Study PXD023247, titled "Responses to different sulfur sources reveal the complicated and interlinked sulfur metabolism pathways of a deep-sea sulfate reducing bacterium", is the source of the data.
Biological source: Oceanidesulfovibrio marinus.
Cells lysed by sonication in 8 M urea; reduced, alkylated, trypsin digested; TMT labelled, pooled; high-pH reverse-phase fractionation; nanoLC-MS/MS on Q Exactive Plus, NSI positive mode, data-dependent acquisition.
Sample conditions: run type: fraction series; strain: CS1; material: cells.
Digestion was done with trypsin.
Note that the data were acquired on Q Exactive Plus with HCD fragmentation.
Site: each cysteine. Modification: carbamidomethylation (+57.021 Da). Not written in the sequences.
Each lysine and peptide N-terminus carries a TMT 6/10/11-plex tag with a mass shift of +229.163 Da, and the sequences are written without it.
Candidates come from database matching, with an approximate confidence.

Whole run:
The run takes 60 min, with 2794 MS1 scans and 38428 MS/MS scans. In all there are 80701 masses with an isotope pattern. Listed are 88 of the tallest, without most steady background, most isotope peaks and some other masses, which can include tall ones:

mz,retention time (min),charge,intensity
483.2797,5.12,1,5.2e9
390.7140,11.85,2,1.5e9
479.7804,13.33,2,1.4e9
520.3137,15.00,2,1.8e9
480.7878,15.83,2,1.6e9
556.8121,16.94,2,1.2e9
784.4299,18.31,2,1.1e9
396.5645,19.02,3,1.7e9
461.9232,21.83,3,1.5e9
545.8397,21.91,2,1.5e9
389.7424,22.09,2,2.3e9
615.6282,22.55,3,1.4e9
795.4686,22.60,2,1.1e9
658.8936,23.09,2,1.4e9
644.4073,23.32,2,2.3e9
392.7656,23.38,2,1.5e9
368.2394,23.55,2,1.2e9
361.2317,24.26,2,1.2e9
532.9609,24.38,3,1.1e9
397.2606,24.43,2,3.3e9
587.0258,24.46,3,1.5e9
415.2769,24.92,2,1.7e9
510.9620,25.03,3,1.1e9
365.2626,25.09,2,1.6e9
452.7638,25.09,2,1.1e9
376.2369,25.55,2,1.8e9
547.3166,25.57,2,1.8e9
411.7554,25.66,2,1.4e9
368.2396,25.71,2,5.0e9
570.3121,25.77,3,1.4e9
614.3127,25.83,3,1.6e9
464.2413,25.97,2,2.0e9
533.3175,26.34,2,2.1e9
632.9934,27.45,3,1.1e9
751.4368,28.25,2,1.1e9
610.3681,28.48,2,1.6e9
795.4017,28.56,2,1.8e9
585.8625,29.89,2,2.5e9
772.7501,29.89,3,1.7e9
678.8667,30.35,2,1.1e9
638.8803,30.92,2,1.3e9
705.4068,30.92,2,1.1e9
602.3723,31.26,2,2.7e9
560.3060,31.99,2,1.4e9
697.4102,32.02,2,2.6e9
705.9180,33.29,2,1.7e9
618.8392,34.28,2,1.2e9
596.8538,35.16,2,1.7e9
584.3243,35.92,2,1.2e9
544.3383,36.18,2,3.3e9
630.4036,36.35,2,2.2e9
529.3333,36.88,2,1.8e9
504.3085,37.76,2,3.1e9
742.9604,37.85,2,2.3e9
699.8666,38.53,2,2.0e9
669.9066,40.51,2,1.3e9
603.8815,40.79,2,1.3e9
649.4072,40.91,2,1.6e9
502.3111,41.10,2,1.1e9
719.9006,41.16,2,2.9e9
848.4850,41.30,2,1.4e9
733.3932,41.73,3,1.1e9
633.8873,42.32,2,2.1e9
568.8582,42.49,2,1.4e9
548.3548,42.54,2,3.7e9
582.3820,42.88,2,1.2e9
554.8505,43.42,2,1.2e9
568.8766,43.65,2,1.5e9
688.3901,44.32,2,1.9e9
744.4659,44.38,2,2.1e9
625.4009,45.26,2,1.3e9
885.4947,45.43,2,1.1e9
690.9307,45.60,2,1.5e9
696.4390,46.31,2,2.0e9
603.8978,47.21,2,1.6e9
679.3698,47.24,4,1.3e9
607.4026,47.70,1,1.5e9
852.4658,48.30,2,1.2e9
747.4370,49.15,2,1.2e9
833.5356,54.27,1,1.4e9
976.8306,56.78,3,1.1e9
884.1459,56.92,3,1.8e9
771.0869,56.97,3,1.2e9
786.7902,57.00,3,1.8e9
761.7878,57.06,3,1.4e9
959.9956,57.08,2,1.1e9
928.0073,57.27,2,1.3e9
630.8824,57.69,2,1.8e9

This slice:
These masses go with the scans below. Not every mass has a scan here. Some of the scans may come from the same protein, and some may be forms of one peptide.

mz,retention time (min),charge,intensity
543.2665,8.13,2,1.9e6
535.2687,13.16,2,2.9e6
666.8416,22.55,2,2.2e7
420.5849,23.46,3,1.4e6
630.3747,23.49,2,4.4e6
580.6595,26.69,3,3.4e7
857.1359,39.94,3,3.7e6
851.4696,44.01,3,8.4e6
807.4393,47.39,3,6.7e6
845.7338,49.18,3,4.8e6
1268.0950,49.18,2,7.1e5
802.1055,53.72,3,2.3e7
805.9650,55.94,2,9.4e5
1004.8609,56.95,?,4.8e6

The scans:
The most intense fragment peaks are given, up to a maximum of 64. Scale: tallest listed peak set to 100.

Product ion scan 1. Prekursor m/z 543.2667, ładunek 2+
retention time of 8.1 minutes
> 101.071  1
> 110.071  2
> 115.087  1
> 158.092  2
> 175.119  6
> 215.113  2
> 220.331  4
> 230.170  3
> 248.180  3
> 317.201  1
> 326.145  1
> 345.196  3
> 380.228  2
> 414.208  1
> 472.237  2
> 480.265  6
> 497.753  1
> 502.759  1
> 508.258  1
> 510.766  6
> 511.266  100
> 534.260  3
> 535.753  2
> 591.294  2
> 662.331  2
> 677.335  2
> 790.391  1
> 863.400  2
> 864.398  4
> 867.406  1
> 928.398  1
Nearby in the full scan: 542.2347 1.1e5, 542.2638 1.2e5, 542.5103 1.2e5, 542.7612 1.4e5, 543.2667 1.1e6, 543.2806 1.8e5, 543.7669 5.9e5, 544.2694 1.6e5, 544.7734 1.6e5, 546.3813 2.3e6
Annotated peaks: {"175.119": "y1+ +R", "345.196": "b1+ +D", "508.258": "b2+ +Y", "158.092": "y1-NH3+", "215.113": "y2-NH3+", "414.208": "y4-NH3+", "677.335": "y6-CH4SO+", "591.294": "b3-CH4SO+", "662.331": "b4-CH4SO+", "790.391": "b5-CH4SO+", "317.201": "a1+", "480.265": "a2+", "511.266": "precursor-CH4SO++", "534.260": "precursor-H2O++", "101.071": "immonium Q", "230.170": "tag ion"}
Candidate: DYM[Oxidation]AQGR
Estimated confidence: firm
Source protein: Uncharacterized protein (DQK91_11875, A0A6P1ZIS0)

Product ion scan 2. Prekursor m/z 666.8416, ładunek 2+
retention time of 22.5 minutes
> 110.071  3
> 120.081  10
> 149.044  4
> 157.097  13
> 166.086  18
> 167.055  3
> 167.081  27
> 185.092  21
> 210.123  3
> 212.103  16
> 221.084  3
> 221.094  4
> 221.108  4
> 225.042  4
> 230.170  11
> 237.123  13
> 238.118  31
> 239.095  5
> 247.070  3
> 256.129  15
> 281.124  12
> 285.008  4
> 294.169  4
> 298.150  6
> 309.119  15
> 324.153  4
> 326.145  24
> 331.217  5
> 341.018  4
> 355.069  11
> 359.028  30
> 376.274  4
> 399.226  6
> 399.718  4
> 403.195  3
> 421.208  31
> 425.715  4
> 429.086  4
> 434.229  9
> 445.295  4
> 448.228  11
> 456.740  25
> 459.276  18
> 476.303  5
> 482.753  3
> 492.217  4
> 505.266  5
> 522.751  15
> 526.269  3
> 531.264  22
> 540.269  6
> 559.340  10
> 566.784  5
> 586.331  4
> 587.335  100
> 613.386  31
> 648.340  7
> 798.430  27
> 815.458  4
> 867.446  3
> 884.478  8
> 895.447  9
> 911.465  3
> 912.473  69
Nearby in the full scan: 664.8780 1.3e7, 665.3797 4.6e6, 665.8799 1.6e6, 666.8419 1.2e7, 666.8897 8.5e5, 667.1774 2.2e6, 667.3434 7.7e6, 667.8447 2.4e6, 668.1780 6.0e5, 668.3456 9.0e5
Annotated peaks: {"166.086": "y1+ +F", "237.123": "y2+ +A", "324.153": "y3+ +S", "421.208": "y4+ +P", "331.217": "b1+ +T", "459.276": "b2+ +Q", "587.335": "b3+ +Q", "798.430": "b5+ +PN", "912.473": "b6+ +N", "403.195": "y4-H2O+", "895.447": "b6-NH3+", "559.340": "a3+", "884.478": "a6+", "238.118": "int(PSA-H2O)", "256.129": "int(PSA)", "326.145": "int(PNN)", "120.081": "immonium F", "230.170": "tag ion"}
Candidate: TQQPNNPSAF
Estimated confidence: firm
Source protein: General secretion pathway protein GspE (DQK91_01705, A0A6P1ZLK9)

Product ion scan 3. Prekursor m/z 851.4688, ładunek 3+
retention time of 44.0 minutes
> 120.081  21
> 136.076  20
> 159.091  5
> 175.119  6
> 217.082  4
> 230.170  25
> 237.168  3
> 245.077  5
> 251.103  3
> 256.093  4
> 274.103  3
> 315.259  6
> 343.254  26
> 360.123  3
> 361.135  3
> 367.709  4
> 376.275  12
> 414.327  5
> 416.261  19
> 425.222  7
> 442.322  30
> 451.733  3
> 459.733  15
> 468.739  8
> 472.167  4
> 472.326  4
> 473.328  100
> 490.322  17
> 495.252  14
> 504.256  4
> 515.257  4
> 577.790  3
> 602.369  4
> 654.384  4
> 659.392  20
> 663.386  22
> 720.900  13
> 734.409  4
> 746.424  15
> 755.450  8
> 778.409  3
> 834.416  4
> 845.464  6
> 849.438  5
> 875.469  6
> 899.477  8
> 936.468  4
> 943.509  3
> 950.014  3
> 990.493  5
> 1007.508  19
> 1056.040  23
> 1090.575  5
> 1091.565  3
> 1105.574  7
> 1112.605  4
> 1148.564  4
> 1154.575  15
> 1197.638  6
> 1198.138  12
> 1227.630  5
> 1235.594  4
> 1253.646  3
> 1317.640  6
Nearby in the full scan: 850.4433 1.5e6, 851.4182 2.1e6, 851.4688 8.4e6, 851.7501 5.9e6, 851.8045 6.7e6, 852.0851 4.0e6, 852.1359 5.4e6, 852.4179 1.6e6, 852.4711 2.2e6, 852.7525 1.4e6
Annotated peaks: {"376.275": "y1+ +K", "654.384": "y3+ +FM", "663.386": "y7++", "720.900": "y8++ +D", "778.409": "y9++ +D", "899.477": "y11++ +IE", "1007.508": "y13++ +TD", "1056.040": "y14++ +P", "1105.574": "y15++ +V", "343.254": "b1+ +L", "442.322": "b2+ +V", "755.450": "b5+ +PTD", "1112.605": "b8+ +IED", "1227.630": "b9+ +D", "950.014": "b13++", "834.416": "y10-NH3++", "315.259": "a1+", "414.327": "a2+", "845.464": "precursor-H2O+++", "120.081": "immonium F", "230.170": "tag ion"}
Candidate: LVPTDIEDDKGQEFMK
Estimated confidence: firm
Source protein: DNA gyrase subunit B (gyrB, A0A6P1ZNB8)

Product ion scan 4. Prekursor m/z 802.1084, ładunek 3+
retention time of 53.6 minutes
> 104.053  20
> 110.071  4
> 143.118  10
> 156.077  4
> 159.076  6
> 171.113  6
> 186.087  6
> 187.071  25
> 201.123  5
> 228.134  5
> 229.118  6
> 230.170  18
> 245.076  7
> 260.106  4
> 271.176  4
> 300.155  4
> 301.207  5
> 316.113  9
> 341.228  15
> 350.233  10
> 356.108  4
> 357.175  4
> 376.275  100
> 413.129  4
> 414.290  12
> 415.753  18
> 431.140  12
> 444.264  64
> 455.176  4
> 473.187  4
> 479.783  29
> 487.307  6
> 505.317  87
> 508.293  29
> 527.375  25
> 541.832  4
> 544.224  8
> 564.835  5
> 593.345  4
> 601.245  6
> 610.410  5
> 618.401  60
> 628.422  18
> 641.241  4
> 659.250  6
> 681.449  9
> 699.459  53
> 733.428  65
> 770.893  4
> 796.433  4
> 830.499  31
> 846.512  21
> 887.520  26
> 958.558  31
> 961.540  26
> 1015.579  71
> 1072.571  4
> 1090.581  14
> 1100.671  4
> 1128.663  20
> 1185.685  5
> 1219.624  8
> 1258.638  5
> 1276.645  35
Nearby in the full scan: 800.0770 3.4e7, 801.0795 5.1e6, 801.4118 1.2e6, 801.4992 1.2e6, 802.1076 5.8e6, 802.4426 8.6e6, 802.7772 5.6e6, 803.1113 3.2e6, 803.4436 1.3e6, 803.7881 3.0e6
Annotated peaks: {"376.275": "y1+ +K", "505.317": "y2+ +E", "618.401": "y3+ +L", "733.428": "y4+ +D", "846.512": "y5+ +L", "961.540": "y6+ +D", "1090.581": "y7+ +E", "1219.624": "y8+ +E", "1276.645": "y9+ +G", "301.207": "b1+ +A", "414.290": "b2+ +L", "527.375": "b3+ +I", "628.422": "b4+ +T", "699.459": "b5+ +A", "830.499": "b6+ +M", "887.520": "b7+ +G", "958.558": "b8+ +A", "1015.579": "b9+ +G", "1128.663": "b10+ +I", "1185.685": "b11+ +G", "487.307": "y2-H2O+", "1072.571": "y7-H2O+", "1258.638": "y9-H2O+", "610.410": "b4-H2O+", "681.449": "b5-H2O+", "1100.671": "a10+", "796.433": "precursor-NH3+++", "143.118": "int(GI-CO)", "159.076": "int(GE-CO)", "171.113": "int(GI)", "186.087": "int(GAG)", "187.071": "int(GE)", "201.123": "int(DL-CO)", "228.134": "int(GIG)", "229.118": "int(DL)", "245.076": "int(ED)", "260.106": "int(AMG)", "300.155": "int(IGE)", "316.113": "int(GEE)", "357.175": "int(GIGE)", "431.140": "int(GEED)", "473.187": "int(EDLD)", "104.053": "immonium M", "230.170": "tag ion"}
Candidate: ALITAMGAGIGEEDLDLEK
Estimated confidence: firm
Source protein: DNA gyrase subunit B (gyrB, A0A6P1ZNB8)

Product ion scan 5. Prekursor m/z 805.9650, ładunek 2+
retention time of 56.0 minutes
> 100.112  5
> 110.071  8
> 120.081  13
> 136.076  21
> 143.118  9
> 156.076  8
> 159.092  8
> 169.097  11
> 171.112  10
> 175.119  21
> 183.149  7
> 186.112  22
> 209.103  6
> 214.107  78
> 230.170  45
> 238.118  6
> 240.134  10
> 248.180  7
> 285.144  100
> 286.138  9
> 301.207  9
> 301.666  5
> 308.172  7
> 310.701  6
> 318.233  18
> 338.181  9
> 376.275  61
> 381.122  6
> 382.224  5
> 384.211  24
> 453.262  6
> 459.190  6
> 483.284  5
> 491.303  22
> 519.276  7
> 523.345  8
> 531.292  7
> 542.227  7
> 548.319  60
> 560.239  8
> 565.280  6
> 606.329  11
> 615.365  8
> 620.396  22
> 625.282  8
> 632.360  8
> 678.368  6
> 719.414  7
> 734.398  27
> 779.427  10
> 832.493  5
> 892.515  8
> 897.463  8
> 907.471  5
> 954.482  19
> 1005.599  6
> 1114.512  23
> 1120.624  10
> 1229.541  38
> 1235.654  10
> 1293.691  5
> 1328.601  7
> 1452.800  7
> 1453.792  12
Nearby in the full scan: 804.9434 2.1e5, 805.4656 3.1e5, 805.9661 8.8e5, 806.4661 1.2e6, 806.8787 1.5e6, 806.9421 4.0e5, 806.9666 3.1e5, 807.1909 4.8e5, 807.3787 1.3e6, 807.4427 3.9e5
Annotated peaks: {"376.275": "y1+ +K", "491.303": "y2+ +D", "606.329": "y3+ +D", "719.414": "y4+ +I", "832.493": "y5+ +L", "301.207": "b1+ +A", "519.276": "b2+ +W[Dioxidation]", "632.360": "b3+ +L", "779.427": "b4+ +F", "892.515": "b5+ +L", "1005.599": "b6+ +I", "1120.624": "b7+ +D", "1235.654": "b8+ +D", "1293.691": "y8-NH3+", "120.081": "immonium F", "159.092": "immonium W", "230.170": "tag ion"}
Candidate: AW[Dioxidation]LFLIDDK
Estimated confidence: good
Source protein: DNA gyrase subunit B (gyrB, A0A6P1ZNB8)

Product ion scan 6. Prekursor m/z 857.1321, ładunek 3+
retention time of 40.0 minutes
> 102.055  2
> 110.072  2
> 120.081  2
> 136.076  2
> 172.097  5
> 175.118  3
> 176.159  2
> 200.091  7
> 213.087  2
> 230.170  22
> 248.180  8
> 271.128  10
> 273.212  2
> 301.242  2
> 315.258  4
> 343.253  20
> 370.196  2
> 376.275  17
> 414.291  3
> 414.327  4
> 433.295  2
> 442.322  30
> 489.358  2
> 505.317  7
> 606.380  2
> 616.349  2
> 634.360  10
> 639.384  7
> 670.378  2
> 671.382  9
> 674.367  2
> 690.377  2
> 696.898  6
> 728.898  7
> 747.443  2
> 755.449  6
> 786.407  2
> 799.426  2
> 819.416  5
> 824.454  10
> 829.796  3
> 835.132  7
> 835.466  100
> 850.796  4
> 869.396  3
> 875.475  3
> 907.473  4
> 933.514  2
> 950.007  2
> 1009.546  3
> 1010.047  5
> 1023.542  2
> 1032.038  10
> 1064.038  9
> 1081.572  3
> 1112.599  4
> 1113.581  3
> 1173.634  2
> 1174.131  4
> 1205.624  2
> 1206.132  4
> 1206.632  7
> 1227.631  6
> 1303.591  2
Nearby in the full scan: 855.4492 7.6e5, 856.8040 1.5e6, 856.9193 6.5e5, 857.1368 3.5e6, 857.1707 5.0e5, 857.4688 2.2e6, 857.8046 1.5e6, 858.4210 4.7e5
Annotated peaks: {"376.275": "y1+ +K", "670.378": "y3+ +FM[Oxidation]", "799.426": "y4+ +E", "671.382": "y7++ +KGQ", "728.898": "y8++ +D", "786.407": "y9++ +D", "907.473": "y11++ +IE", "1064.038": "y14++ +PTD", "343.253": "b1+ +L", "442.322": "b2+ +V", "755.449": "b5+ +PTD", "1112.599": "b8+ +IED", "1227.631": "b9+ +D", "950.007": "b13++", "1023.542": "b14++ +F", "606.380": "y3-CH4SO+", "639.384": "y7-CH4SO++", "696.898": "y8-CH4SO++", "875.475": "y11-CH4SO++", "1032.038": "y14-CH4SO++", "315.258": "a1+", "414.327": "a2+", "835.466": "precursor-CH4SO+++", "850.796": "precursor-H2O+++", "102.055": "immonium E", "120.081": "immonium F", "230.170": "tag ion"}
Candidate: LVPTDIEDDKGQEFM[Oxidation]K isolated at M+1
Estimated confidence: firm
Source protein: DNA gyrase subunit B (gyrB, A0A6P1ZNB8)

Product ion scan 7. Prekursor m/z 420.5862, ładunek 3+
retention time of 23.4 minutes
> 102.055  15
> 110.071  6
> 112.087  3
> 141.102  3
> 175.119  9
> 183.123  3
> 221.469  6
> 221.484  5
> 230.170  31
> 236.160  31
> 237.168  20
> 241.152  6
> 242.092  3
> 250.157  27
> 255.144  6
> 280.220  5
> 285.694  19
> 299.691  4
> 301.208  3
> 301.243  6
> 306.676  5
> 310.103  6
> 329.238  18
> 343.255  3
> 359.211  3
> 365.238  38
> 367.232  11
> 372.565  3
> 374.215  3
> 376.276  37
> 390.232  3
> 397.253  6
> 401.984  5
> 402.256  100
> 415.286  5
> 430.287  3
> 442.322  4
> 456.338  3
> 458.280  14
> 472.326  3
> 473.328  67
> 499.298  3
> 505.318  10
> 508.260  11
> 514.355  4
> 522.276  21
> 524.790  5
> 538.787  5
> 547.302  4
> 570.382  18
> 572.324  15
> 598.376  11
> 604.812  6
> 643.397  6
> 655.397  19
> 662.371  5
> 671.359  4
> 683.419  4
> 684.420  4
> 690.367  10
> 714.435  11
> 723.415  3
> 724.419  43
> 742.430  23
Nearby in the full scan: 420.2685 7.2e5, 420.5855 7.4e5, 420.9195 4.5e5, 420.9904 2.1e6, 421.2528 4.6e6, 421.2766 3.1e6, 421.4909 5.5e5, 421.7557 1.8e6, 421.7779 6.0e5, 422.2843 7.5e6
Annotated peaks: {"376.276": "y1+ +K", "473.328": "y2+ +P", "237.168": "y2++", "570.382": "y3+ +P", "285.694": "y3++", "359.211": "b1+ +E", "522.276": "b2+ +Y", "690.367": "b4+ +PA", "662.371": "a4+", "102.055": "immonium E", "230.170": "tag ion"}
Candidate: EYPAPPK
Estimated confidence: good
Source protein: General secretion pathway protein GspE (DQK91_01705, A0A6P1ZLK9)

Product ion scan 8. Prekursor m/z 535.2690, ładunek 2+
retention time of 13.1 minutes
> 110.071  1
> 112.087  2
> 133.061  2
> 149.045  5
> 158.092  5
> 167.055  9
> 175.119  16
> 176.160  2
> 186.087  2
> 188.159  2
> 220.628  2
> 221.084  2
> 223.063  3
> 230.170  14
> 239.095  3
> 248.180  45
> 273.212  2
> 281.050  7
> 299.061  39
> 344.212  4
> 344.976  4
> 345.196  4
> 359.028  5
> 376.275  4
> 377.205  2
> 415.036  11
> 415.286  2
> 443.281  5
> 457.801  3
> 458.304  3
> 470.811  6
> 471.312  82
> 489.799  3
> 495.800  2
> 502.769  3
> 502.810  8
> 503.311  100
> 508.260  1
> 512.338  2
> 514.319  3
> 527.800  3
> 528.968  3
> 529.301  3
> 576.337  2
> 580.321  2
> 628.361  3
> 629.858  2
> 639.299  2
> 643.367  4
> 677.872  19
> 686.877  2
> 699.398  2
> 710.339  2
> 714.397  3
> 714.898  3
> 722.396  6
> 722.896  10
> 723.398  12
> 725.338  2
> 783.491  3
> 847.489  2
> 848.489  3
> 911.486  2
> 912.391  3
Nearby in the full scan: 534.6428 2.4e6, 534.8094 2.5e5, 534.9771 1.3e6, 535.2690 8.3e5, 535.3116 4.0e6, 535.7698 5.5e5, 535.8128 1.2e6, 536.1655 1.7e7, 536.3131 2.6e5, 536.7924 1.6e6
Relative to scan 1, this peptide measures about 16.00 Da lighter. Shared peaks include that scan's b1+, b2+ and y1+.
Annotated peaks: {"175.119": "y1+ +R", "725.338": "y6+", "345.196": "b1+ +D", "508.260": "b2+ +Y", "639.299": "b3+ +M", "710.339": "b4+ +A", "158.092": "y1-NH3+", "112.087": "immonium R-NH3", "230.170": "tag ion"}
Candidate: DYMAQGR
Estimated confidence: good
Source protein: Uncharacterized protein (DQK91_11875, A0A6P1ZIS0)

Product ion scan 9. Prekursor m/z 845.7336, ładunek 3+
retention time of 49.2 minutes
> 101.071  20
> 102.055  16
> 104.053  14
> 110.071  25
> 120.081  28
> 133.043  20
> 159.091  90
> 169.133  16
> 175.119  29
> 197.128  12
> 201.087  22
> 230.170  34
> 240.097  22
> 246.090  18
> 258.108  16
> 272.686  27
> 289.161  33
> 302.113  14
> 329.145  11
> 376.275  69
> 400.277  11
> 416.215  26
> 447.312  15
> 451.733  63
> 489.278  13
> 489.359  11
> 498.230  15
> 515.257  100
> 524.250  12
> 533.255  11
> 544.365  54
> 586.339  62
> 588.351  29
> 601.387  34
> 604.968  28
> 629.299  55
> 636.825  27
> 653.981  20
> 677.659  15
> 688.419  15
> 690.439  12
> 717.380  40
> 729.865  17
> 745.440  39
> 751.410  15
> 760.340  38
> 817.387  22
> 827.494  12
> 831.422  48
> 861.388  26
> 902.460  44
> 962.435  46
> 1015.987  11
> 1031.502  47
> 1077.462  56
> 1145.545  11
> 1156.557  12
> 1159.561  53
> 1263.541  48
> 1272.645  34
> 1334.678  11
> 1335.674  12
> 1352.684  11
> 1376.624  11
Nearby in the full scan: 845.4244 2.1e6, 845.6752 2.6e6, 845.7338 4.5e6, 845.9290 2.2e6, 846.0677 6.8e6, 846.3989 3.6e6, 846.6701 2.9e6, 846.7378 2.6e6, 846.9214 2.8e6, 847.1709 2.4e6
Annotated peaks: {"175.119": "y1+ +R", "289.161": "y2+ +N", "515.257": "y4+ +PE", "629.299": "y5+ +N", "760.340": "y6+ +M", "861.388": "y7+ +T", "962.435": "y8+ +T", "1077.462": "y9+ +D", "1263.541": "y10+ +W", "1376.624": "y11+ +L", "400.277": "b2+ +GL", "586.339": "b4+ +GE", "717.380": "b5+ +M", "831.422": "b6+ +N", "902.460": "b7+ +A", "1031.502": "b8+ +E", "1159.561": "b9+ +Q", "1272.645": "b10+ +L", "498.230": "y4-NH3+", "201.087": "int(AE)", "240.097": "int(EQ-H2O)", "246.090": "int(MN)", "258.108": "int(EQ)", "302.113": "int(WD)", "329.145": "int(AEQ)", "101.071": "immonium Q", "102.055": "immonium E", "104.053": "immonium M", "159.091": "immonium W", "230.170": "tag ion"}
Candidate: GLGEMNAEQLWDTTMNPENR
Estimated confidence: firm
Source protein: DNA gyrase subunit B (gyrB, A0A6P1ZNB8)
Likely co-fragmented peptide: LVFTHPFEAGHTMDM[Oxidation]APVEEFYVVSQR/4 at m/z 846.42, with y4+ 489.278, b4+ 690.439, y6+ 751.410, b5+ 827.494, y9+ 1156.557, y11+ 1352.684

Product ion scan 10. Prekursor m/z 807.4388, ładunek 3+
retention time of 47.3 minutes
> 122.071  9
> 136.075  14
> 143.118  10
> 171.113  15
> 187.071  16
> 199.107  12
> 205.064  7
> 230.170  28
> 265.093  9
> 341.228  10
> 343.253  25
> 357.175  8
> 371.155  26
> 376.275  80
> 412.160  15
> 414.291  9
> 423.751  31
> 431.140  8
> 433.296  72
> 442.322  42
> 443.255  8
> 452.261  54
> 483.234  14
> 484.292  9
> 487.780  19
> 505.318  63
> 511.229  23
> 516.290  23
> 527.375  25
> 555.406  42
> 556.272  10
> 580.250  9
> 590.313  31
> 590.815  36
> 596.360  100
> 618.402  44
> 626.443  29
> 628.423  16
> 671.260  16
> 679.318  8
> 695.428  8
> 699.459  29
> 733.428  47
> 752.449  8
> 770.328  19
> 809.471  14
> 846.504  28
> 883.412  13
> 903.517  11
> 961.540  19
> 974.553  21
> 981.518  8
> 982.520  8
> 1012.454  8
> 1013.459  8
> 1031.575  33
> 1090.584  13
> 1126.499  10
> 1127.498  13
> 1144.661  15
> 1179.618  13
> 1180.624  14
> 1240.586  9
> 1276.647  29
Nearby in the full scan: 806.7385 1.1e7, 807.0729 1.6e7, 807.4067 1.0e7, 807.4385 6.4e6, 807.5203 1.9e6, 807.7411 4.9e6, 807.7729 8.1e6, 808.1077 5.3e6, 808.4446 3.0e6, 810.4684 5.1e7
Relative to scan 4, this peptide measures about 15.99 Da heavier. Recurring here: that scan's b5+, y1+, y2+, y3+, y4+, y6+, y7+ and y9+. Shifted by that mass: that scan's b7+ to 903.517, b8+ to 974.553, b9+ to 1031.575, b10+ to 1144.661.
Annotated peaks: {"376.275": "y1+ +K", "505.318": "y2+ +E", "618.402": "y3+ +L", "733.428": "y4+ +D", "961.540": "y6+ +DL", "1090.584": "y7+ +E", "1276.647": "y9+ +GE", "414.291": "b2+ +AL", "527.375": "b3+ +I", "628.423": "b4+ +T", "699.459": "b5+ +A", "903.517": "b7+ +M[Oxidation]G", "974.553": "b8+ +A", "1031.575": "b9+ +G", "1144.661": "b10+ +I", "357.175": "int(GIGE)", "431.140": "int(GEED)", "230.170": "tag ion"}
Candidate: ALITAM[Oxidation]GAGIGEEDLDLEK
Estimated confidence: firm
Source protein: DNA gyrase subunit B (gyrB, A0A6P1ZNB8)

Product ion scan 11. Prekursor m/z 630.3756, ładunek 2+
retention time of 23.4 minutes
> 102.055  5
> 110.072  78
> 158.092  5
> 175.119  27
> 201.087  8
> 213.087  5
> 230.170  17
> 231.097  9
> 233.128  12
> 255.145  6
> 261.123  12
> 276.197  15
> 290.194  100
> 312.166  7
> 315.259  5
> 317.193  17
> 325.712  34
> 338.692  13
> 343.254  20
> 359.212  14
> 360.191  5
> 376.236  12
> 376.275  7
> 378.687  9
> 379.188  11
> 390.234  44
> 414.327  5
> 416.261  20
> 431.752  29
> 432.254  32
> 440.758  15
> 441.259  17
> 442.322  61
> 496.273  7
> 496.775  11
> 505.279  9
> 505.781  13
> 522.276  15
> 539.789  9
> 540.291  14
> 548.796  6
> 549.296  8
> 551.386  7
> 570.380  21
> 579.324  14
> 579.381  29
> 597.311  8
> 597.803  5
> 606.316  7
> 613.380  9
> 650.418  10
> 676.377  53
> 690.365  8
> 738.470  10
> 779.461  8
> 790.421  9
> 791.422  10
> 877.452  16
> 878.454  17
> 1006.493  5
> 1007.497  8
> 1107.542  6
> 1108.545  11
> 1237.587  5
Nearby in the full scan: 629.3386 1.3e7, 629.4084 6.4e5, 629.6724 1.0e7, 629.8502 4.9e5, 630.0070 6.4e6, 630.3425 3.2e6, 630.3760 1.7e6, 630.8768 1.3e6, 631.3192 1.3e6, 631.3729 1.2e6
The same neutral mass as scan 7, at another charge and at about the same time. Recurring here: scan 7's b1+, b2+, b4+, y1+ and y3+.
Annotated peaks: {"376.275": "y1+ +K", "570.380": "y3+ +PP", "738.470": "y5+ +PA", "359.212": "b1+ +E", "522.276": "b2+ +Y", "690.365": "b4+ +PA", "102.055": "immonium E", "230.170": "tag ion"}
Candidate: EYPAPPK
Estimated confidence: good
Source protein: General secretion pathway protein GspE (DQK91_01705, A0A6P1ZLK9)

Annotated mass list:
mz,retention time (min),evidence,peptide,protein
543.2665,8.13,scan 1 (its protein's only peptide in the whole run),DYM[Oxidation]AQGR,Uncharacterized protein (A0A6P1ZIS0) (rests on one peptide)
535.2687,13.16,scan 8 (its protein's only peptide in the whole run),DYMAQGR,Uncharacterized protein (A0A6P1ZIS0) (rests on one peptide)
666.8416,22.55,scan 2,TQQPNNPSAF,General secretion pathway protein GspE (A0A6P1ZLK9)
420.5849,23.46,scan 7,EYPAPPK,General secretion pathway protein GspE (A0A6P1ZLK9)
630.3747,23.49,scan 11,EYPAPPK,General secretion pathway protein GspE (A0A6P1ZLK9)
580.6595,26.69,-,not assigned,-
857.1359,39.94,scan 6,LVPTDIEDDKGQEFM[Oxidation]K isolated at M+1,gyrB
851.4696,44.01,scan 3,LVPTDIEDDKGQEFMK,gyrB
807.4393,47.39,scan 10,ALITAM[Oxidation]GAGIGEEDLDLEK,gyrB
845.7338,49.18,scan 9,GLGEMNAEQLWDTTMNPENR,gyrB
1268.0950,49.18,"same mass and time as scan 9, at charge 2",GLGEMNAEQLWDTTMNPENR,gyrB
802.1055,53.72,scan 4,ALITAMGAGIGEEDLDLEK,gyrB
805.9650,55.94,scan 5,AW[Dioxidation]LFLIDDK,gyrB
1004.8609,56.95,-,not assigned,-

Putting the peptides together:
- Scans 2, 7 and 11: 2 peptides of General secretion pathway protein GspE (DQK91_01705, A0A6P1ZLK9). These scans cover residues 2-11 and 216-222 of its 555 residues.
- Scans 3, 4, 5, 6, 9 and 10: 4 peptides of DNA gyrase subunit B (gyrB, A0A6P1ZNB8). These scans cover residues 469-487, 616-631, 653-661 and 736-755 of its 799 residues.